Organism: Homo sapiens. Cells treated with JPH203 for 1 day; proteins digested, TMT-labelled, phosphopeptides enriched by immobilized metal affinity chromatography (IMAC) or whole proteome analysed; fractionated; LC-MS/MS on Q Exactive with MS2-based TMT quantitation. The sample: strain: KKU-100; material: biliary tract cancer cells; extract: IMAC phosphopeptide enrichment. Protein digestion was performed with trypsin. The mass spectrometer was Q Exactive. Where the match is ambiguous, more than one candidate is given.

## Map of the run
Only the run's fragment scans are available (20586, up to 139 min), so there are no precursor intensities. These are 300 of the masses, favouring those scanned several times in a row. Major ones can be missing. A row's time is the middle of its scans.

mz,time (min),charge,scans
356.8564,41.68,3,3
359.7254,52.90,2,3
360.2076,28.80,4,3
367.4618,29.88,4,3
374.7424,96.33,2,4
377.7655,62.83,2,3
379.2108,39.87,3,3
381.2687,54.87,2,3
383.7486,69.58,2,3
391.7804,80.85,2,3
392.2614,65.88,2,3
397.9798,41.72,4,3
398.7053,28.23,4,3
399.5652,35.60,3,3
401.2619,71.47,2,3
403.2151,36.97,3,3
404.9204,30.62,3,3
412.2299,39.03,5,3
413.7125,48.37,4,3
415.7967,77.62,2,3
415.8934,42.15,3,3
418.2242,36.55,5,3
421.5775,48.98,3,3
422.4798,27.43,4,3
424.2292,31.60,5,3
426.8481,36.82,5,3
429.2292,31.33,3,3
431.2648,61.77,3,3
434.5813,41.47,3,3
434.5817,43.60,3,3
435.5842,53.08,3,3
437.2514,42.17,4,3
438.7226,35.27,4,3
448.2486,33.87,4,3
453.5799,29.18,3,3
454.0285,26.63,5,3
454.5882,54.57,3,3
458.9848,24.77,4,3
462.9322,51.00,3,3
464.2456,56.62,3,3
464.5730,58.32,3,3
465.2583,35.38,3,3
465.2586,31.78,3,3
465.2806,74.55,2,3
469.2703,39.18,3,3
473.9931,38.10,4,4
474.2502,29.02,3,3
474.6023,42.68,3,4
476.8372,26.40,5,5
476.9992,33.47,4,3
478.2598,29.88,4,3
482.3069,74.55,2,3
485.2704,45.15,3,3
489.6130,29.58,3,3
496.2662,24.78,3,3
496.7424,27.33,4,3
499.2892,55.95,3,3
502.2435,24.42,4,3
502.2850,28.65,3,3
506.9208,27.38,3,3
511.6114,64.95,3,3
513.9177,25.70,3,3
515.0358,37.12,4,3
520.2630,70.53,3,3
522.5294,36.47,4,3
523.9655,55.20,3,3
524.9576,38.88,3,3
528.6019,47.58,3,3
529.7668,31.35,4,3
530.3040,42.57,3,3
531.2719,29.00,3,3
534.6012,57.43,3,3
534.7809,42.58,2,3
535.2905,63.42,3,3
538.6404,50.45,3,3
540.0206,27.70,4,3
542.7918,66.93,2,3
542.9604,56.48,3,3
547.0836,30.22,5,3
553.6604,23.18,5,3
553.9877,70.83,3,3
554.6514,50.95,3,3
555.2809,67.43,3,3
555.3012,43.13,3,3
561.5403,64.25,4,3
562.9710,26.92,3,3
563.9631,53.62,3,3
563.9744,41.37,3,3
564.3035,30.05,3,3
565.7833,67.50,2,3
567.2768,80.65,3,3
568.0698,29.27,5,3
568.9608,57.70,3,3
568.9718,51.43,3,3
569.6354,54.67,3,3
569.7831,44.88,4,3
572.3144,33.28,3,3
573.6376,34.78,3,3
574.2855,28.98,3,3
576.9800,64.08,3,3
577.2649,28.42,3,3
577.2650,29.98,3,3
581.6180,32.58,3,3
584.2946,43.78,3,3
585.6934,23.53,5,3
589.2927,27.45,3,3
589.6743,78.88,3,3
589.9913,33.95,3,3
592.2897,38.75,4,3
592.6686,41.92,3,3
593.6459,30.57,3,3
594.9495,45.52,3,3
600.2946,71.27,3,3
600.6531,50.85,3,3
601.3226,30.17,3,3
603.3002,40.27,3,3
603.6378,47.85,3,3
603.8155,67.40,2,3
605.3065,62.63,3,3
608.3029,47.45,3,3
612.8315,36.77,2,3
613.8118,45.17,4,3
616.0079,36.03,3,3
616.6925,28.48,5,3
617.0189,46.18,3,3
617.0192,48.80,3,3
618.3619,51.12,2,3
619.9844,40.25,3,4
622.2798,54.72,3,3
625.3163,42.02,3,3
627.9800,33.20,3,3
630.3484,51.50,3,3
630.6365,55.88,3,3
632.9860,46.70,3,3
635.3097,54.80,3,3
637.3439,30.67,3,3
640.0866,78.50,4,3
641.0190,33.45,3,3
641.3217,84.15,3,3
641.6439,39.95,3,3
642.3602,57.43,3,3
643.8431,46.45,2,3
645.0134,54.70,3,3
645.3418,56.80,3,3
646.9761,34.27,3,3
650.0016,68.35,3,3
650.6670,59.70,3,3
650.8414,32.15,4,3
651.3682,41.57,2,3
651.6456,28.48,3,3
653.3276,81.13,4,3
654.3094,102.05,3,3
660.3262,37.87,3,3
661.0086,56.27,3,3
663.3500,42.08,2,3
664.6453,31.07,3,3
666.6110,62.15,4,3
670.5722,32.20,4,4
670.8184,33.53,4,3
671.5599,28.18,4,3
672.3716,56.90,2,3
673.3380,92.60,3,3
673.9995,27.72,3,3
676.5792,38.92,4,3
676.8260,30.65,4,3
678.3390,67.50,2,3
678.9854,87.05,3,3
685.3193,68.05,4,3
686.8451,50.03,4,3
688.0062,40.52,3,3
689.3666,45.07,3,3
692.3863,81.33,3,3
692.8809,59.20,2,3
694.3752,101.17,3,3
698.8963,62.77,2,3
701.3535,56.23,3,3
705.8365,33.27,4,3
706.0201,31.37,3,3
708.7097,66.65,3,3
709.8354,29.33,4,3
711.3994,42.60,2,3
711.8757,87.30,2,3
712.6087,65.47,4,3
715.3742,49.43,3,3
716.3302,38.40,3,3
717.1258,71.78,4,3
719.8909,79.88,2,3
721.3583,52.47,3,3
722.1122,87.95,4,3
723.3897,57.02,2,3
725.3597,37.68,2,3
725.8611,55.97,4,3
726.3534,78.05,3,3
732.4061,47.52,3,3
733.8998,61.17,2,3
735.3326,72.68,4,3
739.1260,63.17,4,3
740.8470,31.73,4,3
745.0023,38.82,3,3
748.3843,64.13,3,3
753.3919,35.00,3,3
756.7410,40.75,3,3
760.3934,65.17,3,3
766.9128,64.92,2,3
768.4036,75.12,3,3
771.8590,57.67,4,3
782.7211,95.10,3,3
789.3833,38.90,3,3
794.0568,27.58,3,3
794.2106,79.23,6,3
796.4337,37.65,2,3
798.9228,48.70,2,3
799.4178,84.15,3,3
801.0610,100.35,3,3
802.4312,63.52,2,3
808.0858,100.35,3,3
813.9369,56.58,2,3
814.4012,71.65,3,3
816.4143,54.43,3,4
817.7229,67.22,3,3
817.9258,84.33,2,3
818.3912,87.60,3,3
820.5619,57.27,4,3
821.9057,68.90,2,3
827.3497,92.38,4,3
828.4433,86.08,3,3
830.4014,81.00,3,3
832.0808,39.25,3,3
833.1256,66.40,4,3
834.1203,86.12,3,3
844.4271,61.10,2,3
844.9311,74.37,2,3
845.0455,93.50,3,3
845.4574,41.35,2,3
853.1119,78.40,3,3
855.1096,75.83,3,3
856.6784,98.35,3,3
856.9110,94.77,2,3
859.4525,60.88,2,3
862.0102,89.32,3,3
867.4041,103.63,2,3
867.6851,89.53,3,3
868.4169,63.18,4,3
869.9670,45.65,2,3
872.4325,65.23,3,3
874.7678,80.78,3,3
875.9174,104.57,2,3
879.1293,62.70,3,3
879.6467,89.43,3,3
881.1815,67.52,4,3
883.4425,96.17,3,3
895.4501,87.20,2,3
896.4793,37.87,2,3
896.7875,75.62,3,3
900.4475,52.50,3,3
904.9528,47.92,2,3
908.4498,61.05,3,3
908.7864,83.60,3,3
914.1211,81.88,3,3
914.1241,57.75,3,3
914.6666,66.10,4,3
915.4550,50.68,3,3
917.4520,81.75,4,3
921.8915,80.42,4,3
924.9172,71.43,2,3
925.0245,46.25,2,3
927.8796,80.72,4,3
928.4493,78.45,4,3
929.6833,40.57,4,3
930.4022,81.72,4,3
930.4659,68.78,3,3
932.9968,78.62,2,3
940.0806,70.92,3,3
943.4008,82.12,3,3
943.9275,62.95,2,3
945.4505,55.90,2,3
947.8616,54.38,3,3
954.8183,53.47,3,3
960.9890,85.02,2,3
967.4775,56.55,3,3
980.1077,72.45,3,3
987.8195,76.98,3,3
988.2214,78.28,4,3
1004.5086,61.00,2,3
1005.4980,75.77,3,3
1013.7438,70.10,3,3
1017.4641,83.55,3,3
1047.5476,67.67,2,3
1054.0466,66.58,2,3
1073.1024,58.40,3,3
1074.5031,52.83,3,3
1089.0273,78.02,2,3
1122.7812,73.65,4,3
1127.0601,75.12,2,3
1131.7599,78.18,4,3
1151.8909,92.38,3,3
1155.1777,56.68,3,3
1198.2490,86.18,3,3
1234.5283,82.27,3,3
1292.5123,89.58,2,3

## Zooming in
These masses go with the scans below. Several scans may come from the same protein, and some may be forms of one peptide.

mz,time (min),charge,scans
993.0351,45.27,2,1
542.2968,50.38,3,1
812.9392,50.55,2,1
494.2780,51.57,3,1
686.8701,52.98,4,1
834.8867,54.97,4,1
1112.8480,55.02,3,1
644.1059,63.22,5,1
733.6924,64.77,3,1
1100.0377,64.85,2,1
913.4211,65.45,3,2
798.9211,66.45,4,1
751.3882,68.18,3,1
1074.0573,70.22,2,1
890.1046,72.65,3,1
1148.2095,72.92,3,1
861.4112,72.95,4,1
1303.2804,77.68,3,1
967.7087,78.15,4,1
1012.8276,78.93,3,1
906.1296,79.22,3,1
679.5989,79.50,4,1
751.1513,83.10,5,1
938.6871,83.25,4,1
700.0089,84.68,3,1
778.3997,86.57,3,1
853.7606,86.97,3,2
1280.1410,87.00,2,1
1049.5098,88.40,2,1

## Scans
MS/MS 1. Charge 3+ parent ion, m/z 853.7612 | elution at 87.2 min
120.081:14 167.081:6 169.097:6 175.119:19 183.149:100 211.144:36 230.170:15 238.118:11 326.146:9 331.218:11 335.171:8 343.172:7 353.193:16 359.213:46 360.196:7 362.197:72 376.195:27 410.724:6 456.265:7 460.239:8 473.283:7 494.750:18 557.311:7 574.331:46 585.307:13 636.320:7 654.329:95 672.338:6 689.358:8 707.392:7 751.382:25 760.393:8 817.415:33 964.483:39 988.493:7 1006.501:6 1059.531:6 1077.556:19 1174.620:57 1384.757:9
Hits:
* (tmt)-EPES(ph)PPASAPIPLFGADTIGQR [98%]
Protein: Tetratricopeptide repeat protein 28 (TTC28, Q96AY4)
Marked peaks:
| m/z | ion |
|---|---|
| 175.119 | y1 |
| 360.196 | y3 |
| 473.283 | y4 |
| 574.331 | y5 |
| 689.358 | y6 |
| 760.393 | y7 |
| 817.415 | y8 |
| 964.483 | y9 |
| 1174.620 | y11 |
| 1384.757 | y13 |
| 359.213 | b1 |
| 456.265 | b2 |
| 585.307 | b3 |
| 343.172 | y3-NH3 |
| 654.329 | b4-H3PO4 |
| 751.382 | b5-H3PO4 |
| 1006.501 | b8-H3PO4 |
| 331.218 | a1 |
| 557.311 | a3 |
| 169.097 | int PA |
| 183.149 | int PI-CO |
| 211.144 | int PI |
| 120.081 | F immonium |
| 230.170 | cleaved tag |

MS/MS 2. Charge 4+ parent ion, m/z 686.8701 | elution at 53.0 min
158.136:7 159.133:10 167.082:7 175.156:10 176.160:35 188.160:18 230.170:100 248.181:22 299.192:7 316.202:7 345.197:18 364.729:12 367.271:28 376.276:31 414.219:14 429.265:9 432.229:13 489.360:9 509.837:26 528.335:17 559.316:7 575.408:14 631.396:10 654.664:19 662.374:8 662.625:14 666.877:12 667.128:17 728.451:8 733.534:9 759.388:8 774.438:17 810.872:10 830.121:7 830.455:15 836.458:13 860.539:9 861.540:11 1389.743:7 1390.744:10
Hits:
* (tmt)-SDQEAK(tmt)PS(ph)TEDLGDK(tmt)K(tmt) [40%]
* (tmt)-SDQEAK(tmt)PST(ph)EDLGDK(tmt)K(tmt) [30%]
* (tmt)-S(ph)DQEAK(tmt)PSTEDLGDK(tmt)K(tmt) [15%]
Protein: Small ubiquitin-related modifier 1 (SUMO1, P63165)
Marked peaks under the best match:
| m/z | ion |
|---|---|
| 376.276 | y1 |
| 733.534 | y2 |
| 367.271 | y2^2 |
| 509.837 | y5^2 |
| 662.374 | y11^3 |
| 432.229 | b2 |
| 559.316 | b6^2 |
| 414.219 | b2-H2O |
| 230.170 | cleaved tag |

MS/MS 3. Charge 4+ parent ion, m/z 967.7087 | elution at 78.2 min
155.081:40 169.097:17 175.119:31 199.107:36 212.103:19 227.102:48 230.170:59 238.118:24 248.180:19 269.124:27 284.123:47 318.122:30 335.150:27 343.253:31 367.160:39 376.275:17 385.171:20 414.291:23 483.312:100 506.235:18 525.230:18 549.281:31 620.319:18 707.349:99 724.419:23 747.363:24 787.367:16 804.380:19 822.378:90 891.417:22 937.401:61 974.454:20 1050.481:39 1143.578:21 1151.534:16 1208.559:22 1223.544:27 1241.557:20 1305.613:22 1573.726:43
Hits:
* (tmt)-LAS(ph)PSGSTSSGLEVVAPEGTSAPGGGPGTLDDSATIC(cam)R [90%]
Protein: Transcription intermediary factor 1-beta (TRIM28, Q13263)
Marked peaks:
| m/z | ion |
|---|---|
| 175.119 | y1 |
| 335.150 | y2 |
| 549.281 | y4 |
| 620.319 | y5 |
| 707.349 | y6 |
| 822.378 | y7 |
| 937.401 | y8 |
| 1050.481 | y9 |
| 1151.534 | y10 |
| 1208.559 | y11 |
| 1305.613 | y12 |
| 1573.726 | y16 |
| 787.367 | y16^2 |
| 343.253 | b1 |
| 414.291 | b2 |
| 1241.557 | b11 |
| 318.122 | y2-NH3 |
| 483.312 | b3-H3PO4 |
| 747.363 | b5-H2O |
| 724.419 | b6-H3PO4 |
| 804.380 | b6-H2O |
| 891.417 | b7-H2O |
| 1143.578 | b11-H3PO4 |
| 1223.544 | b11-H2O |
| 155.081 | int PG |
| 169.097 | int AP |
| 199.107 | int PE-CO |
| 212.103 | int PGG |
| 227.102 | int PE |
| 269.124 | int PGGG |
| 284.123 | int PEG |
| 385.171 | int PEGT |
| 230.170 | cleaved tag |

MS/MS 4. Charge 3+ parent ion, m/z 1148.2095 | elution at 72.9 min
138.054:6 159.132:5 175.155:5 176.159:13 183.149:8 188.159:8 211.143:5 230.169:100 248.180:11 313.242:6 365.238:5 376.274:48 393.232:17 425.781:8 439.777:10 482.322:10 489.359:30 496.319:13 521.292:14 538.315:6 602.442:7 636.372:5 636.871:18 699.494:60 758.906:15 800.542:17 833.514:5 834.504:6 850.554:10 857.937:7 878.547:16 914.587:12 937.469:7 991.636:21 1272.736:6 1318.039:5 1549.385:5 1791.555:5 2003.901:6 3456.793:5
Hits:
* (tmt)-YQK(tmt)LPS(ph)DEDESGTEES(ph)DNTPLLK(tmt) [50%]
* (tmt)-YQK(tmt)LPS(ph)DEDES(ph)GTEESDNTPLLK(tmt) [25%]
* (tmt)-YQK(tmt)LPS(ph)DEDESGT(ph)EESDNTPLLK(tmt) [20%]
Protein: Kinase D-interacting substrate of 220 kDa (KIDINS220, Q9ULH0)
Marked peaks under the best match:
| m/z | ion |
|---|---|
| 376.274 | y1 |
| 489.359 | y2 |
| 602.442 | y3 |
| 699.494 | y4 |
| 800.542 | y5 |
| 914.587 | y6 |
| 393.232 | b1 |
| 521.292 | b2 |
| 878.547 | b3 |
| 439.777 | b3^2 |
| 991.636 | b4 |
| 496.319 | b4^2 |
| 1272.736 | b7-H3PO4 |
| 636.871 | b7-H3PO4^2 |
| 758.906 | b9-H3PO4^2 |
| 365.238 | a1 |
| 850.554 | a3 |
| 183.149 | int LP-CO |
| 211.143 | int LP |
| 230.169 | cleaved tag |

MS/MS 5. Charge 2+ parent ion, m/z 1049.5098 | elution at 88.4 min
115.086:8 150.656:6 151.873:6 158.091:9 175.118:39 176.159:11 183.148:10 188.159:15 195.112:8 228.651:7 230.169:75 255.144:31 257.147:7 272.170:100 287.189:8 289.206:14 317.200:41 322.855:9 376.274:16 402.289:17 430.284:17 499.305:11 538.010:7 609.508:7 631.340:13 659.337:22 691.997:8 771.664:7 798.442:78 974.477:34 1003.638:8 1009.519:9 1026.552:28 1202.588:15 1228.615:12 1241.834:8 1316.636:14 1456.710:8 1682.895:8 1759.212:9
Hits:
* (tmt)-SLS(ph)C(cam)LSDLDGGVALEPR [98%]
Protein: Protein phosphatase 1 regulatory subunit 3D (PPP1R3D, O95685)
Marked peaks:
| m/z | ion |
|---|---|
| 175.118 | y1 |
| 272.170 | y2 |
| 798.442 | y8 |
| 1026.552 | y10 |
| 1228.615 | y12 |
| 317.200 | b1 |
| 430.284 | b2 |
| 158.091 | y1-NH3 |
| 255.144 | y2-NH3 |
| 1009.519 | y10-NH3 |
| 499.305 | b3-H3PO4 |
| 659.337 | b4-H3PO4 |
| 974.477 | b7-H3PO4 |
| 1202.588 | b9-H3PO4 |
| 1316.636 | b11-H3PO4 |
| 289.206 | a1 |
| 402.289 | a2 |
| 230.169 | cleaved tag |

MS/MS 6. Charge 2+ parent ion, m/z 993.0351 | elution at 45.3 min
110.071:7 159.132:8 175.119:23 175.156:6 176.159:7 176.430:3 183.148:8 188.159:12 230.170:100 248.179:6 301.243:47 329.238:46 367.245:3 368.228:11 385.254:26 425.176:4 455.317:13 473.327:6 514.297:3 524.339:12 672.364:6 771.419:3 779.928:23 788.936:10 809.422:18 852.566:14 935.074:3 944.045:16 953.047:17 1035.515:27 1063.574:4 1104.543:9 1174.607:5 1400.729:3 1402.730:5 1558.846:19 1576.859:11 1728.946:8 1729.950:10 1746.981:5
Hits:
* (tmt)-VPK(tmt)S(ph)PEHSAEPIR [99%]
Protein: Kinase D-interacting substrate of 220 kDa (KIDINS220, Q9ULH0)
Marked peaks:
| m/z | ion |
|---|---|
| 175.119 | y1 |
| 385.254 | y3 |
| 514.297 | y4 |
| 672.364 | y6 |
| 809.422 | y7 |
| 1035.515 | y9 |
| 329.238 | b1 |
| 1400.729 | b8 |
| 367.245 | y3-H2O |
| 368.228 | y3-NH3 |
| 1104.543 | y10-H3PO4 |
| 1558.846 | y12-H3PO4 |
| 779.928 | y12-H3PO4^2 |
| 852.566 | b4-H3PO4 |
| 301.243 | a1 |
| 944.045 | parent-H3PO4^2 |
| 425.176 | int EHSA |
| 455.317 | int PK(tmt) |
| 110.071 | H immonium |
| 230.170 | cleaved tag |

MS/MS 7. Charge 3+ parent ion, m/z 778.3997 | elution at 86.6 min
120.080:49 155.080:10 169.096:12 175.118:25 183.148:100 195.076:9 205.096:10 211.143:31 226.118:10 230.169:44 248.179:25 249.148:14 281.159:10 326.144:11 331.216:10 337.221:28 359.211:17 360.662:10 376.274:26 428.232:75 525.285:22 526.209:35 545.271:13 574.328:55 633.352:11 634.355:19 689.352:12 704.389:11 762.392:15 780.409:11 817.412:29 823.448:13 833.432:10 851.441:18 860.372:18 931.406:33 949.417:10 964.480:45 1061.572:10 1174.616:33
Relative to scan 1, this peptide measures about 226.08 Da lighter. The peaks in common include that scan's b1, y1, y5, y6, y8, y9 and y11.
Hits:
* (tmt)-ES(ph)PPASAPIPLFGADTIGQR [99%]
Protein: Tetratricopeptide repeat protein 28 (TTC28, Q96AY4)
Marked peaks:
| m/z | ion |
|---|---|
| 175.118 | y1 |
| 574.328 | y5 |
| 689.352 | y6 |
| 817.412 | y8 |
| 964.480 | y9 |
| 1174.616 | y11 |
| 359.211 | b1 |
| 526.209 | b2 |
| 949.417 | b7 |
| 428.232 | b2-H3PO4 |
| 525.285 | b3-H3PO4 |
| 780.409 | b6-H3PO4 |
| 860.372 | b6-H2O |
| 851.441 | b7-H3PO4 |
| 931.406 | b7-H2O |
| 1061.572 | b9-H3PO4 |
| 331.216 | a1 |
| 169.096 | int PA |
| 183.148 | int PI-CO |
| 205.096 | int FG |
| 211.143 | int PI |
| 120.080 | F immonium |
| 230.169 | cleaved tag |

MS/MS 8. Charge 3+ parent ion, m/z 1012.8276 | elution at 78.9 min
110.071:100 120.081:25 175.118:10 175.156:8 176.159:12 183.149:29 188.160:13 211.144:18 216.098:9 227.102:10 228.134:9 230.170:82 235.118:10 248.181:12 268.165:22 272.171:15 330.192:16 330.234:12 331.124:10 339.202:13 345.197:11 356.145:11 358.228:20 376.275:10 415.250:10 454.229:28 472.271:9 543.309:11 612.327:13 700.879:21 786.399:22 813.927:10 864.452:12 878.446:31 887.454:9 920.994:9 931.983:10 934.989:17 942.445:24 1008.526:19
Hits:
* (tmt)-QGGAS(ph)QSDK(tmt)TPEELFHPLGADSQV [70%]
* (tmt)-QGGASQSDK(tmt)T(ph)PEELFHPLGADSQV [15%]
* (tmt)-QGGASQS(ph)DK(tmt)TPEELFHPLGADSQV [10%]
Protein: Solute carrier family 2, facilitated glucose transporter member 1 (SLC2A1, P11166)
Marked peaks under the best match:
| m/z | ion |
|---|---|
| 786.399 | y8 |
| 358.228 | b1 |
| 415.250 | b2 |
| 472.271 | b3 |
| 543.309 | b4 |
| 228.134 | y2-H2O |
| 612.327 | b5-H3PO4 |
| 942.445 | b8-H3PO4 |
| 700.879 | b10-H3PO4^2 |
| 813.927 | b12-H3PO4^2 |
| 878.446 | b13-H3PO4^2 |
| 934.989 | b14-H3PO4^2 |
| 1008.526 | b15-H3PO4^2 |
| 330.234 | a1 |
| 183.149 | int PL-CO |
| 211.144 | int PL |
| 216.098 | int QS |
| 227.102 | int PE |
| 235.118 | int HP |
| 268.165 | int PLG |
| 331.124 | int QSD |
| 339.202 | int PLGA |
| 356.145 | int PEE |
| 454.229 | int PLGAD |
| 110.071 | H immonium |
| 120.081 | F immonium |
| 230.170 | cleaved tag |

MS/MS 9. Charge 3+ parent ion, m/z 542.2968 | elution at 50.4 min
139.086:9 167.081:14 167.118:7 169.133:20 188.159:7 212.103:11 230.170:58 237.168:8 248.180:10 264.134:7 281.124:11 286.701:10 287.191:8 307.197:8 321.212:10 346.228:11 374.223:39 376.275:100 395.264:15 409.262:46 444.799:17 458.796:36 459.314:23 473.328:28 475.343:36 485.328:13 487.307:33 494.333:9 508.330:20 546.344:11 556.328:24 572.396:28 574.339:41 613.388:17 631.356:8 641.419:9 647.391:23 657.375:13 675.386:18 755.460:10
Hits:
* (tmt)-GSISTPNS(ph)PVK(tmt) [99%]
Protein: Tetratricopeptide repeat protein 28 (TTC28, Q96AY4)
Marked peaks:
| m/z | ion |
|---|---|
| 376.275 | y1 |
| 475.343 | y2 |
| 572.396 | y3 |
| 286.701 | y3^2 |
| 287.191 | b1 |
| 374.223 | b2 |
| 487.307 | b3 |
| 574.339 | b4 |
| 675.386 | b5 |
| 641.419 | y4-H3PO4 |
| 321.212 | y4-H3PO4^2 |
| 755.460 | y5-H3PO4 |
| 556.328 | b4-H2O |
| 657.375 | b5-H2O |
| 346.228 | a2 |
| 459.314 | a3 |
| 546.344 | a4 |
| 647.391 | a5 |
| 212.103 | int PN |
| 230.170 | cleaved tag |

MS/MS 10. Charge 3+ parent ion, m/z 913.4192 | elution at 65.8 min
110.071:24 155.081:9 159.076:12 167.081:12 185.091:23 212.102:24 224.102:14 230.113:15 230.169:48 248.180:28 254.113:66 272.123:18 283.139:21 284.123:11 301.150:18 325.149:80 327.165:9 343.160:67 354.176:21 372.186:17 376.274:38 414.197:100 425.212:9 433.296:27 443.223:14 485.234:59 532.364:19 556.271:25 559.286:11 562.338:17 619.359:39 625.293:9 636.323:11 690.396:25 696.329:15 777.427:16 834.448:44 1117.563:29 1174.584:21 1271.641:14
Hits:
* (ac)-AASAAAASAAAASAASGS(ph)PGPGEGSAGGEK(tmt) [45%]
* (ac)-AASAAAASAAAAS(ph)AASGSPGPGEGSAGGEK(tmt) [20%]
* (ac)-AASAAAAS(ph)AAAASAASGSPGPGEGSAGGEK(tmt) [20%]
* (ac)-AASAAAASAAAASAAS(ph)GSPGPGEGSAGGEK(tmt) [15%]
Protein: Transcription intermediary factor 1-beta (TRIM28, Q13263)
Marked peaks under the best match:
| m/z | ion |
|---|---|
| 376.274 | y1 |
| 562.338 | y3 |
| 619.359 | y4 |
| 690.396 | y5 |
| 777.427 | y6 |
| 834.448 | y7 |
| 1117.563 | y10 |
| 559.286 | y10^2 |
| 1174.584 | y11 |
| 1271.641 | y12 |
| 636.323 | y12^2 |
| 185.091 | b2 |
| 272.123 | b3 |
| 343.160 | b4 |
| 414.197 | b5 |
| 485.234 | b6 |
| 556.271 | b7 |
| 167.081 | b2-H2O |
| 254.113 | b3-H2O |
| 325.149 | b4-H2O |
| 625.293 | b8-H2O |
| 696.329 | b9-H2O |
| 155.081 | int PG |
| 159.076 | int AS |
| 212.102 | int GPG |
| 230.113 | int ASA |
| 284.123 | int PGE |
| 301.150 | int ASAA |
| 230.169 | cleaved tag |

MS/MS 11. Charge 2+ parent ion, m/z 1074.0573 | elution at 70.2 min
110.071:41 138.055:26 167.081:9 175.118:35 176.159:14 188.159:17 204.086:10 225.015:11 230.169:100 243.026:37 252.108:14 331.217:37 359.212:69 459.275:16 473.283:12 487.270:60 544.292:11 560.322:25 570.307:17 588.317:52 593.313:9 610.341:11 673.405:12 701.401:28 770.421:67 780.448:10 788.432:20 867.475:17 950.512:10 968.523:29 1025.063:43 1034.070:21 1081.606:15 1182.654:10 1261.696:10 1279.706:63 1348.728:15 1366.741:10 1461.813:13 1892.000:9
Hits:
* (tmt)-EQTLS(ph)PTITSGLHNIAR [45%]
* (tmt)-EQTLSPTIT(ph)SGLHNIAR [30%]
* (tmt)-EQTLSPT(ph)ITSGLHNIAR [15%]
* (tmt)-EQTLSPTITS(ph)GLHNIAR [10%]
Protein: Protein transport protein Sec31A (SEC31A, O94979)
Marked peaks under the best match:
| m/z | ion |
|---|---|
| 175.118 | y1 |
| 473.283 | y4 |
| 610.341 | y5 |
| 780.448 | y7 |
| 867.475 | y8 |
| 968.523 | y9 |
| 1081.606 | y10 |
| 1182.654 | y11 |
| 1279.706 | y12 |
| 359.212 | b1 |
| 487.270 | b2 |
| 588.317 | b3 |
| 701.401 | b4 |
| 593.313 | y5-NH3 |
| 950.512 | y9-H2O |
| 1261.696 | y12-H2O |
| 1348.728 | y13-H3PO4 |
| 1461.813 | y14-H3PO4 |
| 570.307 | b3-H2O |
| 770.421 | b5-H3PO4 |
| 331.217 | a1 |
| 459.275 | a2 |
| 560.322 | a3 |
| 673.405 | a4 |
| 1025.063 | parent-H3PO4^2 |
| 252.108 | int HN |
| 110.071 | H immonium |
| 230.169 | cleaved tag |

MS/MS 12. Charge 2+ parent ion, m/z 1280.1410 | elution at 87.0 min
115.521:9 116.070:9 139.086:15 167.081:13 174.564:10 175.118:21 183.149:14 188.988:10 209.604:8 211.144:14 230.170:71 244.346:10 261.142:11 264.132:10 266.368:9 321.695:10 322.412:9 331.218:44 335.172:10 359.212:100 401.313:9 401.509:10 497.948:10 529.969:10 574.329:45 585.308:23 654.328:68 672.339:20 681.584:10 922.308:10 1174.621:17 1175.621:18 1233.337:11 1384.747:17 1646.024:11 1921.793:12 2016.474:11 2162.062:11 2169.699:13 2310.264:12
The same neutral mass as scan 1, in a different charge state and at about the same time. A modification may sit on another residue here, which would move the fragments between the two sites. Recurring here: scan 1's b1, b3, y1, y5, y11 and y13.
Hits:
* (tmt)-EPESPPAS(ph)APIPLFGADTIGQR [80%]
* (tmt)-EPES(ph)PPASAPIPLFGADTIGQR [10%]
Protein: Tetratricopeptide repeat protein 28 (TTC28, Q96AY4)
Marked peaks under the best match:
| m/z | ion |
|---|---|
| 175.118 | y1 |
| 574.329 | y5 |
| 1174.621 | y11 |
| 1384.747 | y13 |
| 359.212 | b1 |
| 585.308 | b3 |
| 672.339 | b4 |
| 654.328 | b4-H2O |
| 331.218 | a1 |
| 183.149 | int PI-CO |
| 211.144 | int PI |
| 230.170 | cleaved tag |
| 1175.621 | y11 iso1 |

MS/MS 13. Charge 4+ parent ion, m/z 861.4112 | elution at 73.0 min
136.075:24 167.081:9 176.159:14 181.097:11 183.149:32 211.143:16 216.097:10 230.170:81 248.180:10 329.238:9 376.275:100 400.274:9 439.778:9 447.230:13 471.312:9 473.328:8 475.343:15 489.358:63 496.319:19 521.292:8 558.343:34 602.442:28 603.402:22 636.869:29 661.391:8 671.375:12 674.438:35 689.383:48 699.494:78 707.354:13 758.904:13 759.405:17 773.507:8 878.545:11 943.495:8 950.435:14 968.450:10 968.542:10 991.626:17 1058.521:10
Hits:
* (tmt)-YQK(tmt)LPS(ph)DEDESGTEESDNT(ph)PLLK(tmt) [35%]
* (tmt)-YQK(tmt)LPS(ph)DEDESGTEES(ph)DNTPLLK(tmt) [20%]
* (tmt)-YQK(tmt)LPS(ph)DEDES(ph)GTEESDNTPLLK(tmt) [20%]
* (tmt)-YQK(tmt)LPS(ph)DEDESGT(ph)EESDNTPLLK(tmt) [15%]
Protein: Kinase D-interacting substrate of 220 kDa (KIDINS220, Q9ULH0)
Marked peaks under the best match:
| m/z | ion |
|---|---|
| 376.275 | y1 |
| 489.358 | y2 |
| 602.442 | y3 |
| 699.494 | y4 |
| 521.292 | b2 |
| 878.545 | b3 |
| 439.778 | b3^2 |
| 991.626 | b4 |
| 496.319 | b4^2 |
| 636.869 | b7-H3PO4^2 |
| 758.904 | b9-H3PO4^2 |
| 183.149 | int LP-CO |
| 211.143 | int LP |
| 136.075 | Y immonium |
| 230.170 | cleaved tag |
| 759.405 | b9-H3PO4^2 iso1 |

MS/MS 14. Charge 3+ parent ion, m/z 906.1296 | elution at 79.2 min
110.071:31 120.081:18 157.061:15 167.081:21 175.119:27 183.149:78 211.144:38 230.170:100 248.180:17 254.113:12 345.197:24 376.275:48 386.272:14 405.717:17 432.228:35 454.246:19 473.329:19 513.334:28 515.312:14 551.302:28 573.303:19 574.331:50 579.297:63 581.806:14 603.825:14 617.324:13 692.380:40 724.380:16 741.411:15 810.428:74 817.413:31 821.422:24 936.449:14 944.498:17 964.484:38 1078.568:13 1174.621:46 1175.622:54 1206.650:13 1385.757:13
Hits:
* (tmt)-REPES(ph)PPASAPIPLFGADTIGQR isolated at M+1 [99%]
Protein: Tetratricopeptide repeat protein 28 (TTC28, Q96AY4)
Marked peaks:
| m/z | ion |
|---|---|
| 175.119 | y1 |
| 574.331 | y5 |
| 817.413 | y8 |
| 964.484 | y9 |
| 1174.621 | y11 |
| 386.272 | b1 |
| 515.312 | b2 |
| 741.411 | b4 |
| 579.297 | y11-NH3^2 |
| 724.380 | b4-NH3 |
| 810.428 | b5-H3PO4 |
| 405.717 | b5-H3PO4^2 |
| 454.246 | b6-H3PO4^2 |
| 581.806 | b9-H3PO4^2 |
| 617.324 | b10-H3PO4^2 |
| 120.081 | F immonium |
| 230.170 | cleaved tag |
| 1175.622 | y11 iso1 |

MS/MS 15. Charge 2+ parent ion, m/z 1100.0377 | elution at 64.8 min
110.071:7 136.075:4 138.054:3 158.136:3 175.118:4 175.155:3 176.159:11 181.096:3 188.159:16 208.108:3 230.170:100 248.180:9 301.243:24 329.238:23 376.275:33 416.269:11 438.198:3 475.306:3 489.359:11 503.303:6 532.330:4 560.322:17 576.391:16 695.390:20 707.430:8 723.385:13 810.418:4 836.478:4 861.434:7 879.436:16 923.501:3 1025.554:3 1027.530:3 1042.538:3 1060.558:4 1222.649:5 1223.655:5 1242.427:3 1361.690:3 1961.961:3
Hits:
* (tmt)-VSSGYSS(ph)PTTSEMSIK(tmt) [99%]
Protein: Tetratricopeptide repeat protein 28 (TTC28, Q96AY4)
Marked peaks:
| m/z | ion |
|---|---|
| 376.275 | y1 |
| 489.359 | y2 |
| 576.391 | y3 |
| 707.430 | y4 |
| 836.478 | y5 |
| 923.501 | y6 |
| 1222.649 | y9 |
| 329.238 | b1 |
| 416.269 | b2 |
| 503.303 | b3 |
| 560.322 | b4 |
| 723.385 | b5 |
| 810.418 | b6 |
| 879.436 | b7-H3PO4 |
| 301.243 | a1 |
| 475.306 | a3 |
| 532.330 | a4 |
| 695.390 | a5 |
| 136.075 | Y immonium |
| 230.170 | cleaved tag |
| 1223.655 | y9 iso1 |

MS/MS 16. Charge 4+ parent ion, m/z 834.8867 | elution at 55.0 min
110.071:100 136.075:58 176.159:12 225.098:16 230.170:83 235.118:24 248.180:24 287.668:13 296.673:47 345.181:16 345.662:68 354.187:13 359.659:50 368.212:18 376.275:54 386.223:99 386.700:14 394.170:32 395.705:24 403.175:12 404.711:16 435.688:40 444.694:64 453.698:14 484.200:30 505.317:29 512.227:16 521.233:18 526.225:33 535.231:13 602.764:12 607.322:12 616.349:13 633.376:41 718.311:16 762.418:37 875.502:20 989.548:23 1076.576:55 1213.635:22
Hits:
* (tmt)-SS(ph)PHSTYYMGQSSSGGSIHSNLEQEK(tmt) [70%]
* (tmt)-S(ph)SPHSTYYMGQSSSGGSIHSNLEQEK(tmt) [30%]
Protein: Kinase D-interacting substrate of 220 kDa (KIDINS220, Q9ULH0)
Marked peaks under the best match:
| m/z | ion |
|---|---|
| 376.275 | y1 |
| 505.317 | y2 |
| 633.376 | y3 |
| 762.418 | y4 |
| 875.502 | y5 |
| 989.548 | y6 |
| 1076.576 | y7 |
| 1213.635 | y8 |
| 607.322 | y8^2 |
| 484.200 | b2 |
| 718.311 | b4 |
| 359.659 | b4^2 |
| 403.175 | b5^2 |
| 453.698 | b6^2 |
| 535.231 | b7^2 |
| 616.349 | y3-NH3 |
| 386.223 | b2-H3PO4 |
| 354.187 | b5-H3PO4^2 |
| 394.170 | b5-H2O^2 |
| 404.711 | b6-H3PO4^2 |
| 444.694 | b6-H2O^2 |
| 526.225 | b7-H2O^2 |
| 225.098 | int HS |
| 235.118 | int PH |
| 110.071 | H immonium |
| 136.075 | Y immonium |
| 230.170 | cleaved tag |

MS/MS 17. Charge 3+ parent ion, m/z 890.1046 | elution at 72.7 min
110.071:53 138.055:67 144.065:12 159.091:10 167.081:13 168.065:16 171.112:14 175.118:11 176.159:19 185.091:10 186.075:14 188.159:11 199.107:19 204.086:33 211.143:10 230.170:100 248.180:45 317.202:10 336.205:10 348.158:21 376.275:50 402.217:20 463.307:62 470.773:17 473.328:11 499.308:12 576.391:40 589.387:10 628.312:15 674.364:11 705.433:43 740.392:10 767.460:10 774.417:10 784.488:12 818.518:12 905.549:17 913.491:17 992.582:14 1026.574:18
Hits:
* (tmt)-RTPSLSS(ph)LNS(ph)QDSSIEISK(tmt) isolated at M+1 [60%]
* (tmt)-RTPSLS(ph)SLNS(ph)QDSSIEISK(tmt) isolated at M+1 [30%]
Protein: Kinase D-interacting substrate of 220 kDa (KIDINS220, Q9ULH0)
Marked peaks under the best match:
| m/z | ion |
|---|---|
| 376.275 | y1 |
| 463.307 | y2 |
| 576.391 | y3 |
| 705.433 | y4 |
| 818.518 | y5 |
| 905.549 | y6 |
| 992.582 | y7 |
| 336.205 | b4^2 |
| 784.488 | b5 |
| 767.460 | b5-NH3 |
| 470.773 | b7-H3PO4^2 |
| 230.170 | cleaved tag |

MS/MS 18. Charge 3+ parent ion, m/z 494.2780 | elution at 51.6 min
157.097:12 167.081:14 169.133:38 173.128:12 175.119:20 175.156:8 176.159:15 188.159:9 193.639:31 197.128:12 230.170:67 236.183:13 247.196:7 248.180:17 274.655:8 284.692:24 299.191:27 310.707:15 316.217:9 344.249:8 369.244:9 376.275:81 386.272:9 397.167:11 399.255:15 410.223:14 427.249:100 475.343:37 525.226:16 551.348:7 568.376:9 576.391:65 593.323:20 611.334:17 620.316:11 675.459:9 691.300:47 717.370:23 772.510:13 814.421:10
Hits:
* (tmt)-S(ph)QPSPVTVK(tmt) [99%]
Protein: Tetratricopeptide repeat protein 28 (TTC28, Q96AY4)
Marked peaks:
| m/z | ion |
|---|---|
| 376.275 | y1 |
| 475.343 | y2 |
| 576.391 | y3 |
| 675.459 | y4 |
| 772.510 | y5 |
| 397.167 | b1 |
| 525.226 | b2 |
| 427.249 | b2-H3PO4 |
| 611.334 | b4-H3PO4 |
| 691.300 | b4-H2O |
| 169.133 | int PV-CO |
| 197.128 | int PV |
| 230.170 | cleaved tag |

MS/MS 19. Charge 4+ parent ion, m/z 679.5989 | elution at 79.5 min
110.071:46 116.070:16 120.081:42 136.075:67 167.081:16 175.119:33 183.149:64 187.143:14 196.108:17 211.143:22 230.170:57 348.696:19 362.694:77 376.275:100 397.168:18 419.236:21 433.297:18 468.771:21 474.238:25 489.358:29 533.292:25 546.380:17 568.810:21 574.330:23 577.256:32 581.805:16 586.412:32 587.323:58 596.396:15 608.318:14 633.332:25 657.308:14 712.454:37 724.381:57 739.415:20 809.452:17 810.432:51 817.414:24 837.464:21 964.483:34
Compared with scan 1, the neutral mass is about 156.10 Da heavier. The peaks in common include that scan's y1, y5, y8 and y9.
Hits:
* (tmt)-REPES(ph)PPASAPIPLFGADTIGQR [80%]
* (tmt)-REPESPPAS(ph)APIPLFGADTIGQR [10%]
Protein: Tetratricopeptide repeat protein 28 (TTC28, Q96AY4)
Marked peaks under the best match:
| m/z | ion |
|---|---|
| 175.119 | y1 |
| 574.330 | y5 |
| 817.414 | y8 |
| 964.483 | y9 |
| 474.238 | y9-NH3^2 |
| 724.381 | b4-NH3 |
| 362.694 | b4-NH3^2 |
| 810.432 | b5-H3PO4 |
| 581.805 | b9-H3PO4^2 |
| 657.308 | b10-H2O^2 |
| 120.081 | F immonium |
| 230.170 | cleaved tag |

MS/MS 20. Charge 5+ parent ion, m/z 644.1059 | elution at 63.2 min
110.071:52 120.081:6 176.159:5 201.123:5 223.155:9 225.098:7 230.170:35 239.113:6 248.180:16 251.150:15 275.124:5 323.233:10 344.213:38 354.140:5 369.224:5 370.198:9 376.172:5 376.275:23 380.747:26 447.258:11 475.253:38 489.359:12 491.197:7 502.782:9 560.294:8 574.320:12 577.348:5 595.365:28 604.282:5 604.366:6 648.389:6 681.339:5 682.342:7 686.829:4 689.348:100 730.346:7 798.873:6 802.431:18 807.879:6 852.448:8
Hits:
* (tmt)-NMVDLVNTHHLHS(ph)SSDDEDDRLK(tmt) isolated at M+1 [35%]
* (tmt)-NMVDLVNTHHLHSSS(ph)DDEDDRLK(tmt) isolated at M+1 [30%]
* (tmt)-NMVDLVNTHHLHSS(ph)SDDEDDRLK(tmt) isolated at M+1 [25%]
Protein: Serine/threonine-protein phosphatase 6 regulatory subunit 1 (PPP6R1, Q9UPN7)
Marked peaks under the best match:
| m/z | ion |
|---|---|
| 376.275 | y1 |
| 489.359 | y2 |
| 323.233 | y3^2 |
| 380.747 | y4^2 |
| 502.782 | y6^2 |
| 560.294 | y7^2 |
| 344.213 | b1 |
| 475.253 | b2 |
| 574.320 | b3 |
| 689.348 | b4 |
| 802.431 | b5 |
| 807.879 | y12-H3PO4^2 |
| 447.258 | a2 |
| 223.155 | int HL-CO |
| 239.113 | int TH |
| 251.150 | int HL |
| 275.124 | int HH |
| 376.172 | int THH |
| 110.071 | H immonium |
| 230.170 | cleaved tag |

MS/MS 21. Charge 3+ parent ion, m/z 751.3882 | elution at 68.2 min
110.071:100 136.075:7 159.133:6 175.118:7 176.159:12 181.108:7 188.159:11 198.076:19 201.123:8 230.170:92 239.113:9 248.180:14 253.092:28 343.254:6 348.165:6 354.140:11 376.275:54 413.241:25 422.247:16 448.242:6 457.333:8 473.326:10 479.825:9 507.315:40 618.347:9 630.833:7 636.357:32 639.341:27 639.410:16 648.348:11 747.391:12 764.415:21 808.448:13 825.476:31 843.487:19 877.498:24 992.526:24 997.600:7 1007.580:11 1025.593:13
Hits:
* (tmt)-LRGTADVT(ph)HDLQEMK(tmt) [80%]
* (tmt)-LRGT(ph)ADVTHDLQEMK(tmt) [20%]
Protein: Solute carrier family 2, facilitated glucose transporter member 1 (SLC2A1, P11166)
Marked peaks under the best match:
| m/z | ion |
|---|---|
| 376.275 | y1 |
| 507.315 | y2 |
| 636.357 | y3 |
| 764.415 | y4 |
| 877.498 | y5 |
| 992.526 | y6 |
| 343.254 | b1 |
| 843.487 | b6 |
| 422.247 | b6^2 |
| 618.347 | y3-H2O |
| 747.391 | y4-NH3 |
| 639.410 | b4-H2O |
| 825.476 | b6-H2O |
| 413.241 | b6-H2O^2 |
| 1025.593 | b8-H3PO4 |
| 639.341 | b10-H3PO4^2 |
| 253.092 | int HD |
| 110.071 | H immonium |
| 230.170 | cleaved tag |

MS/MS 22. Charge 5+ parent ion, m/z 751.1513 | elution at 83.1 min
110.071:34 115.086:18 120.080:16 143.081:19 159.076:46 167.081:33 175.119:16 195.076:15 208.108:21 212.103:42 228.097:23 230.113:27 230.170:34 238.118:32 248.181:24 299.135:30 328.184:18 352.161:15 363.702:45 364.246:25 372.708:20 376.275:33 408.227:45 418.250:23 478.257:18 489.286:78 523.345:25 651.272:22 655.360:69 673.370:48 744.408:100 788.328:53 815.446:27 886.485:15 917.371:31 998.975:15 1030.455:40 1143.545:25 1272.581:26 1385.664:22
Hits:
* (tmt)-STAPSAAAS(ph)ASASAAASSPAGGGAEALELLEHC(cam)GVC(cam)R [35%]
* (tmt)-STAPSAAASASASAAASS(ph)PAGGGAEALELLEHC(cam)GVC(cam)R [25%]
* (tmt)-STAPSAAASAS(ph)ASAAASSPAGGGAEALELLEHC(cam)GVC(cam)R [10%]
* (tmt)-STAPSAAASASAS(ph)AAASSPAGGGAEALELLEHC(cam)GVC(cam)R [10%]
Protein: Transcription intermediary factor 1-beta (TRIM28, Q13263), if the peptide is right
Marked peaks under the best match:
| m/z | ion |
|---|---|
| 175.119 | y1 |
| 651.272 | y5 |
| 788.328 | y6 |
| 917.371 | y7 |
| 1030.455 | y8 |
| 1143.545 | y9 |
| 1272.581 | y10 |
| 1385.664 | y11 |
| 418.250 | b2 |
| 489.286 | b3 |
| 673.370 | b5 |
| 744.408 | b6 |
| 815.446 | b7 |
| 886.485 | b8 |
| 655.360 | b5-H2O |
| 115.086 | int AA-CO |
| 143.081 | int AA |
| 159.076 | int SA |
| 212.103 | int SAA-H2O |
| 230.113 | int SAA |
| 110.071 | H immonium |
| 230.170 | cleaved tag |

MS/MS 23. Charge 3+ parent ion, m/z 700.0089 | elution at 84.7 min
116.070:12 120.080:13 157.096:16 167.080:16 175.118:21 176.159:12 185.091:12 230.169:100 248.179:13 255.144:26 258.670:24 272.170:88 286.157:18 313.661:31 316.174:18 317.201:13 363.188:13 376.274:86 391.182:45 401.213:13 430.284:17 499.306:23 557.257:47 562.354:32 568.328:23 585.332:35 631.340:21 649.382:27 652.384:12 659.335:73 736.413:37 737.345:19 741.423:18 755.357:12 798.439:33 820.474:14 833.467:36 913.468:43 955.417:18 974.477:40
The same neutral mass as scan 5, at another charge, but 4 min earlier. The peaks in common include that scan's b1, b2, y1, y2 and y8.
Hits:
* (tmt)-SLS(ph)C(cam)LSDLDGGVALEPR [80%]
* (tmt)-SLSC(cam)LS(ph)DLDGGVALEPR [20%]
Protein: Protein phosphatase 1 regulatory subunit 3D (PPP1R3D, O95685)
Marked peaks under the best match:
| m/z | ion |
|---|---|
| 175.118 | y1 |
| 272.170 | y2 |
| 401.213 | y3 |
| 585.332 | y5 |
| 741.423 | y7 |
| 798.439 | y8 |
| 913.468 | y9 |
| 317.201 | b1 |
| 430.284 | b2 |
| 255.144 | y2-NH3 |
| 499.306 | b3-H3PO4 |
| 659.335 | b4-H3PO4 |
| 974.477 | b7-H3PO4 |
| 230.169 | cleaved tag |

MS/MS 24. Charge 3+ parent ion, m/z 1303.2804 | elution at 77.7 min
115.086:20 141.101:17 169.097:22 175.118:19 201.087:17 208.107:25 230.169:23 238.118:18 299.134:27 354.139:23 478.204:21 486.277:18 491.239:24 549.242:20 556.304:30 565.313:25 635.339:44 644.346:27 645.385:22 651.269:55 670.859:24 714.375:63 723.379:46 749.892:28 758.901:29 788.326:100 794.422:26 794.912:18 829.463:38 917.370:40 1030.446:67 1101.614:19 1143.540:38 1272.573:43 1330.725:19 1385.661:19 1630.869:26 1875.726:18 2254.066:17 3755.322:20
Hits:
* (tmt)-RSTAPSAAASASASAAASS(ph)PAGGGAEALELLEHC(cam)GVC(cam)R [50%]
* (tmt)-RSTAPSAAASASASAAAS(ph)SPAGGGAEALELLEHC(cam)GVC(cam)R [15%]
* (tmt)-RSTAPSAAASAS(ph)ASAAASSPAGGGAEALELLEHC(cam)GVC(cam)R [10%]
* (tmt)-RSTAPSAAAS(ph)ASASAAASSPAGGGAEALELLEHC(cam)GVC(cam)R [5%]
Protein: Transcription intermediary factor 1-beta (TRIM28, Q13263)
Marked peaks under the best match:
| m/z | ion |
|---|---|
| 175.118 | y1 |
| 491.239 | y4 |
| 651.269 | y5 |
| 788.326 | y6 |
| 917.370 | y7 |
| 1030.446 | y8 |
| 1143.540 | y9 |
| 1272.573 | y10 |
| 1385.661 | y11 |
| 645.385 | b4 |
| 829.463 | b6 |
| 486.277 | b8^2 |
| 565.313 | b10^2 |
| 644.346 | b12^2 |
| 723.379 | b14^2 |
| 758.901 | b15^2 |
| 794.422 | b16^2 |
| 556.304 | b10-H2O^2 |
| 635.339 | b12-H2O^2 |
| 670.859 | b13-H2O^2 |
| 714.375 | b14-H2O^2 |
| 749.892 | b15-H2O^2 |
| 141.101 | int AP-CO |
| 169.097 | int AP |
| 201.087 | int AE |
| 230.169 | cleaved tag |

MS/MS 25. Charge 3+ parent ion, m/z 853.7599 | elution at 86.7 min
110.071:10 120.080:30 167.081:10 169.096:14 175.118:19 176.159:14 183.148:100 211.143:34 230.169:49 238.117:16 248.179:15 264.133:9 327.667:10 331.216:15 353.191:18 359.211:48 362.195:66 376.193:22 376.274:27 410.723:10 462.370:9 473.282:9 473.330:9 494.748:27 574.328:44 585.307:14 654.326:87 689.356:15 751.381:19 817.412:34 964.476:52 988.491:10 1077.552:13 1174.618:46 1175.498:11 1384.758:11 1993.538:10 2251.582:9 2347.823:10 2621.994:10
The same precursor as scan 1. Recurring here: that scan's y1, y4, y5, y6, y8, y9, y11 and y13.
Hits:
* (tmt)-EPES(ph)PPASAPIPLFGADTIGQR [99%]
Protein: Tetratricopeptide repeat protein 28 (TTC28, Q96AY4)
Marked peaks:
| m/z | ion |
|---|---|
| 175.118 | y1 |
| 473.282 | y4 |
| 574.328 | y5 |
| 689.356 | y6 |
| 817.412 | y8 |
| 964.476 | y9 |
| 1077.552 | y10 |
| 1174.618 | y11 |
| 1384.758 | y13 |
| 359.211 | b1 |
| 585.307 | b3 |
| 1175.498 | b9 |
| 654.326 | b4-H3PO4 |
| 751.381 | b5-H3PO4 |
| 331.216 | a1 |
| 169.096 | int PA |
| 183.148 | int PI-CO |
| 211.143 | int PI |
| 120.080 | F immonium |
| 230.169 | cleaved tag |

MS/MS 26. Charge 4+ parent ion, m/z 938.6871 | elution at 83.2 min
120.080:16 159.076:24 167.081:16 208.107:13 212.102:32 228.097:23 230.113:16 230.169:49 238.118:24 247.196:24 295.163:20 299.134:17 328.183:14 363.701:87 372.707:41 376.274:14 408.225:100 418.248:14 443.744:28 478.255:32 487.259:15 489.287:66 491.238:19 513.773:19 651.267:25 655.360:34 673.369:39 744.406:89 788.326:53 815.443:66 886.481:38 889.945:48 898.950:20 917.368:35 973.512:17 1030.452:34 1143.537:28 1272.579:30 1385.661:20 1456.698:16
Hits:
* (tmt)-STAPSAAASASASAAASS(ph)PAGGGAEALELLEHC(cam)GVC(cam)R [45%]
* (tmt)-STAPSAAASAS(ph)ASAAASSPAGGGAEALELLEHC(cam)GVC(cam)R [15%]
* (tmt)-STAPSAAASASAS(ph)AAASSPAGGGAEALELLEHC(cam)GVC(cam)R [15%]
* (tmt)-STAPSAAASASASAAAS(ph)SPAGGGAEALELLEHC(cam)GVC(cam)R [10%]
Protein: Transcription intermediary factor 1-beta (TRIM28, Q13263)
Marked peaks under the best match:
| m/z | ion |
|---|---|
| 491.238 | y4 |
| 651.267 | y5 |
| 788.326 | y6 |
| 917.368 | y7 |
| 1030.452 | y8 |
| 1143.537 | y9 |
| 1272.579 | y10 |
| 1385.661 | y11 |
| 1456.698 | y12 |
| 418.248 | b2 |
| 489.287 | b3 |
| 673.369 | b5 |
| 744.406 | b6 |
| 815.443 | b7 |
| 886.481 | b8 |
| 973.512 | b9 |
| 655.360 | b5-H2O |
| 159.076 | int SA |
| 212.102 | int SAA-H2O |
| 230.113 | int SAA |
| 230.169 | cleaved tag |

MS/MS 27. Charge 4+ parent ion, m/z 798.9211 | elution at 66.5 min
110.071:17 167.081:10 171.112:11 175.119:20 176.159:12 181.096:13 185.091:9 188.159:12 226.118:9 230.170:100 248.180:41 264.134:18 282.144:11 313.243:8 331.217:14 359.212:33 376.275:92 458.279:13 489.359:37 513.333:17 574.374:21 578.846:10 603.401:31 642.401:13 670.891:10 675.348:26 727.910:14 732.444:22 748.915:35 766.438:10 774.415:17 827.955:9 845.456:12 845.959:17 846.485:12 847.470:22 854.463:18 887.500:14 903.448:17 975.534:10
Hits:
* (tmt)-ETSQVILRPSSS(ph)PNPTTIQNENLK(tmt) isolated at M+1 [40%]
* (tmt)-ETSQVILRPSS(ph)SPNPTTIQN(deam)ENLK(tmt) [40%]
* (tmt)-ETSQVILRPSS(ph)SPNPTTIQNENLK(tmt) isolated at M+1 [10%]
* (tmt)-ETSQVILRPSS(ph)SPNPTTIQ(deam)NENLK(tmt) [5%]
Protein: Kinase D-interacting substrate of 220 kDa (KIDINS220, Q9ULH0)
Marked peaks under the best match:
| m/z | ion |
|---|---|
| 376.275 | y1 |
| 489.359 | y2 |
| 603.401 | y3 |
| 732.444 | y4 |
| 846.485 | y5 |
| 359.212 | b1 |
| 675.348 | b4 |
| 774.415 | b5 |
| 887.500 | b6 |
| 578.846 | b8^2 |
| 670.891 | b10^2 |
| 903.448 | b14^2 |
| 748.915 | b12-H3PO4^2 |
| 854.463 | b14-H3PO4^2 |
| 331.217 | a1 |
| 167.081 | int PS-H2O |
| 185.091 | int PS |
| 230.170 | cleaved tag |

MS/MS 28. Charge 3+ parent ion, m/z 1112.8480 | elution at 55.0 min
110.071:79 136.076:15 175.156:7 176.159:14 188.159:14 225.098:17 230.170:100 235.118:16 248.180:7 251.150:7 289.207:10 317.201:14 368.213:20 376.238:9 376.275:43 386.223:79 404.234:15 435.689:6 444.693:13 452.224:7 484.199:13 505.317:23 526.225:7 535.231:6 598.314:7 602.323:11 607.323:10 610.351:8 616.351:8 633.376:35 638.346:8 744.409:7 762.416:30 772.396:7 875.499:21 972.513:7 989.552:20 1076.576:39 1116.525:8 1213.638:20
Hits:
* (tmt)-SSPHS(ph)TYYMGQSSSGGSIHSNLEQEK(tmt) [50%]
* (tmt)-SSPHST(ph)YYMGQSSSGGSIHSNLEQEK(tmt) [15%]
* (tmt)-SSPHSTY(ph)YMGQSSSGGSIHSNLEQEK(tmt) [10%]
* (tmt)-SS(ph)PHSTYYMGQSSSGGSIHSNLEQEK(tmt) [5%]
Protein: Kinase D-interacting substrate of 220 kDa (KIDINS220, Q9ULH0)
Marked peaks under the best match:
| m/z | ion |
|---|---|
| 376.275 | y1 |
| 505.317 | y2 |
| 633.376 | y3 |
| 762.416 | y4 |
| 875.499 | y5 |
| 989.552 | y6 |
| 1076.576 | y7 |
| 1213.638 | y8 |
| 607.323 | y8^2 |
| 317.201 | b1 |
| 404.234 | b2 |
| 638.346 | b4 |
| 535.231 | b7^2 |
| 616.351 | y3-NH3 |
| 744.409 | y4-H2O |
| 972.513 | y6-NH3 |
| 598.314 | y8-H2O^2 |
| 386.223 | b2-H2O |
| 444.693 | b6-H2O^2 |
| 526.225 | b7-H2O^2 |
| 289.207 | a1 |
| 376.238 | a2 |
| 610.351 | a4 |
| 225.098 | int HS |
| 235.118 | int PH |
| 251.150 | int IH |
| 452.224 | int IHSN |
| 110.071 | H immonium |
| 136.076 | Y immonium |
| 230.170 | cleaved tag |

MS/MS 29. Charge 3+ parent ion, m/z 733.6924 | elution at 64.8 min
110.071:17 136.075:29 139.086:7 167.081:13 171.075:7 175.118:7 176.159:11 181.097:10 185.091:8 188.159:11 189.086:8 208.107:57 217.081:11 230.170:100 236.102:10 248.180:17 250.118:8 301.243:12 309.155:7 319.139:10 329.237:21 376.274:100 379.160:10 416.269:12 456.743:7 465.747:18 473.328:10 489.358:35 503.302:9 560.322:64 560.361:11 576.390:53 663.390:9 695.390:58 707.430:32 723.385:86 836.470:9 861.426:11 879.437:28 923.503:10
The same neutral mass as scan 15, at another charge and at about the same time. The peaks in common include scan 15's b4, b5, y1, y2, y3, y4, y5 and y6.
Hits:
* (tmt)-VSSGYSS(ph)PTTSEMSIK(tmt) [85%]
* (tmt)-VSSGYS(ph)SPTTSEMSIK(tmt) [10%]
Protein: Tetratricopeptide repeat protein 28 (TTC28, Q96AY4)
Marked peaks under the best match:
| m/z | ion |
|---|---|
| 376.274 | y1 |
| 489.358 | y2 |
| 576.390 | y3 |
| 707.430 | y4 |
| 836.470 | y5 |
| 923.503 | y6 |
| 329.237 | b1 |
| 416.269 | b2 |
| 503.302 | b3 |
| 560.322 | b4 |
| 723.385 | b5 |
| 879.437 | b7-H3PO4 |
| 301.243 | a1 |
| 695.390 | a5 |
| 171.075 | int TS-H2O |
| 189.086 | int TS |
| 217.081 | int SE |
| 136.075 | Y immonium |
| 230.170 | cleaved tag |

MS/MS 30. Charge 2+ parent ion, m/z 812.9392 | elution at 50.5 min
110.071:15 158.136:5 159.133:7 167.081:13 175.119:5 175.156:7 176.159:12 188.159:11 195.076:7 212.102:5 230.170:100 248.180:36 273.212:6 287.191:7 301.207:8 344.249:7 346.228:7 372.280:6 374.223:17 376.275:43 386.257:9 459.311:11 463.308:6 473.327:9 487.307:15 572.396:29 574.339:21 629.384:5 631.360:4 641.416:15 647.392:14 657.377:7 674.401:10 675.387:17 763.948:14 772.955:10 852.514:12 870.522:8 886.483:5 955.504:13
The same neutral mass as scan 9, in a different charge state and at about the same time. Shared peaks include scan 9's b1, b2, b3, b4, b5, y1 and y3.
Hits:
* (tmt)-GSISTPNS(ph)PVK(tmt) [99%]
Protein: Tetratricopeptide repeat protein 28 (TTC28, Q96AY4)
Marked peaks:
| m/z | ion |
|---|---|
| 376.275 | y1 |
| 572.396 | y3 |
| 287.191 | b1 |
| 374.223 | b2 |
| 487.307 | b3 |
| 574.339 | b4 |
| 675.387 | b5 |
| 886.483 | b7 |
| 641.416 | y4-H3PO4 |
| 852.514 | y6-H3PO4 |
| 657.377 | b5-H2O |
| 955.504 | b8-H3PO4 |
| 346.228 | a2 |
| 459.311 | a3 |
| 647.392 | a5 |
| 763.948 | parent-H3PO4^2 |
| 212.102 | int PN |
| 230.170 | cleaved tag |

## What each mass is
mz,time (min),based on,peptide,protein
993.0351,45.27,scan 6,(tmt)-VPK(tmt)S(ph)PEHSAEPIR,KIDINS220
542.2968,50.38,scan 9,(tmt)-GSISTPNS(ph)PVK(tmt),TTC28
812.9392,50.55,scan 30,(tmt)-GSISTPNS(ph)PVK(tmt),TTC28
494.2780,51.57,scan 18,(tmt)-S(ph)QPSPVTVK(tmt),TTC28
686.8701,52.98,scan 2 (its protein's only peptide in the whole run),(tmt)-SDQEAK(tmt)PS(ph)TEDLGDK(tmt)K(tmt) (site uncertain),SUMO1 (rests on one peptide)
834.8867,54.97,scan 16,(tmt)-SS(ph)PHSTYYMGQSSSGGSIHSNLEQEK(tmt) (site uncertain),KIDINS220
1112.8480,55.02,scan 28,(tmt)-SSPHS(ph)TYYMGQSSSGGSIHSNLEQEK(tmt) (site uncertain),KIDINS220
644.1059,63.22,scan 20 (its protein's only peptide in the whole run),(tmt)-NMVDLVNTHHLHS(ph)SSDDEDDRLK(tmt) isolated at M+1 (site uncertain),PPP6R1 (rests on one peptide)
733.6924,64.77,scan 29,(tmt)-VSSGYSS(ph)PTTSEMSIK(tmt) (site uncertain),TTC28
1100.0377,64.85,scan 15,(tmt)-VSSGYSS(ph)PTTSEMSIK(tmt),TTC28
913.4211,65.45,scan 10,(ac)-AASAAAASAAAASAASGS(ph)PGPGEGSAGGEK(tmt) (site uncertain),TRIM28
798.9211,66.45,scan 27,(tmt)-ETSQVILRPSSS(ph)PNPTTIQNENLK(tmt) isolated at M+1 (modification uncertain),KIDINS220
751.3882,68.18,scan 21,(tmt)-LRGTADVT(ph)HDLQEMK(tmt) (site uncertain),SLC2A1
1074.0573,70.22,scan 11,(tmt)-EQTLS(ph)PTITSGLHNIAR (site uncertain),SEC31A
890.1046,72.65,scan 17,(tmt)-RTPSLSS(ph)LNS(ph)QDSSIEISK(tmt) isolated at M+1 (site uncertain),KIDINS220
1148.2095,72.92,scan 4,(tmt)-YQK(tmt)LPS(ph)DEDESGTEES(ph)DNTPLLK(tmt) (site uncertain),KIDINS220
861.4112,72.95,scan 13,(tmt)-YQK(tmt)LPS(ph)DEDESGTEESDNT(ph)PLLK(tmt) (site uncertain),KIDINS220
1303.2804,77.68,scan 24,(tmt)-RSTAPSAAASASASAAASS(ph)PAGGGAEALELLEHC(cam)GVC(cam)R (site uncertain),TRIM28
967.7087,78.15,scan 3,(tmt)-LAS(ph)PSGSTSSGLEVVAPEGTSAPGGGPGTLDDSATIC(cam)R,TRIM28
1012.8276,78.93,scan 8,(tmt)-QGGAS(ph)QSDK(tmt)TPEELFHPLGADSQV (site uncertain),SLC2A1
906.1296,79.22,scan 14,(tmt)-REPES(ph)PPASAPIPLFGADTIGQR isolated at M+1,TTC28
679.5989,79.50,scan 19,(tmt)-REPES(ph)PPASAPIPLFGADTIGQR (site uncertain),TTC28
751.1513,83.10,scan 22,(tmt)-STAPSAAAS(ph)ASASAAASSPAGGGAEALELLEHC(cam)GVC(cam)R (only a guess),"TRIM28, if the peptide is right"
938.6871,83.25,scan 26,(tmt)-STAPSAAASASASAAASS(ph)PAGGGAEALELLEHC(cam)GVC(cam)R (site uncertain),TRIM28
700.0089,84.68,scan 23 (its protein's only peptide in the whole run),(tmt)-SLS(ph)C(cam)LSDLDGGVALEPR (site uncertain),PPP1R3D (rests on one peptide)
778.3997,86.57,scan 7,(tmt)-ES(ph)PPASAPIPLFGADTIGQR,TTC28
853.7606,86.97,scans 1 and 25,(tmt)-EPES(ph)PPASAPIPLFGADTIGQR,TTC28
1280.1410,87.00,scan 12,(tmt)-EPESPPAS(ph)APIPLFGADTIGQR (site uncertain),TTC28
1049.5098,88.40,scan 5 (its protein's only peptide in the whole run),(tmt)-SLS(ph)C(cam)LSDLDGGVALEPR,PPP1R3D (rests on one peptide)

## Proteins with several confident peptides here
- Scans 1, 7, 9, 12, 14, 15, 18, 19, 25, 29 and 30: 6 peptides of Tetratricopeptide repeat protein 28 (TTC28, Q96AY4). These scans cover residues 24-46, 2101-2111, 2224-2232 and 2245-2260 of its 2481 residues.
- Scans 3, 10, 24 and 26: 4 peptides of Transcription intermediary factor 1-beta (TRIM28, Q13263). These scans cover residues 2-69 and 592-629 of its 835 residues. Scan 22 may belong here too.
- Scans 4, 6, 13, 16, 17, 27 and 28: 5 peptides of Kinase D-interacting substrate of 220 kDa (KIDINS220, Q9ULH0). These scans cover residues 1356-1374, 1410-1435, 1516-1538, 1552-1564 and 1707-1730 of its 1771 residues.
- Scans 8 and 21: 2 peptides of Solute carrier family 2, facilitated glucose transporter member 1 (SLC2A1, P11166). These scans cover residues 231-245 and 469-492 of its 492 residues.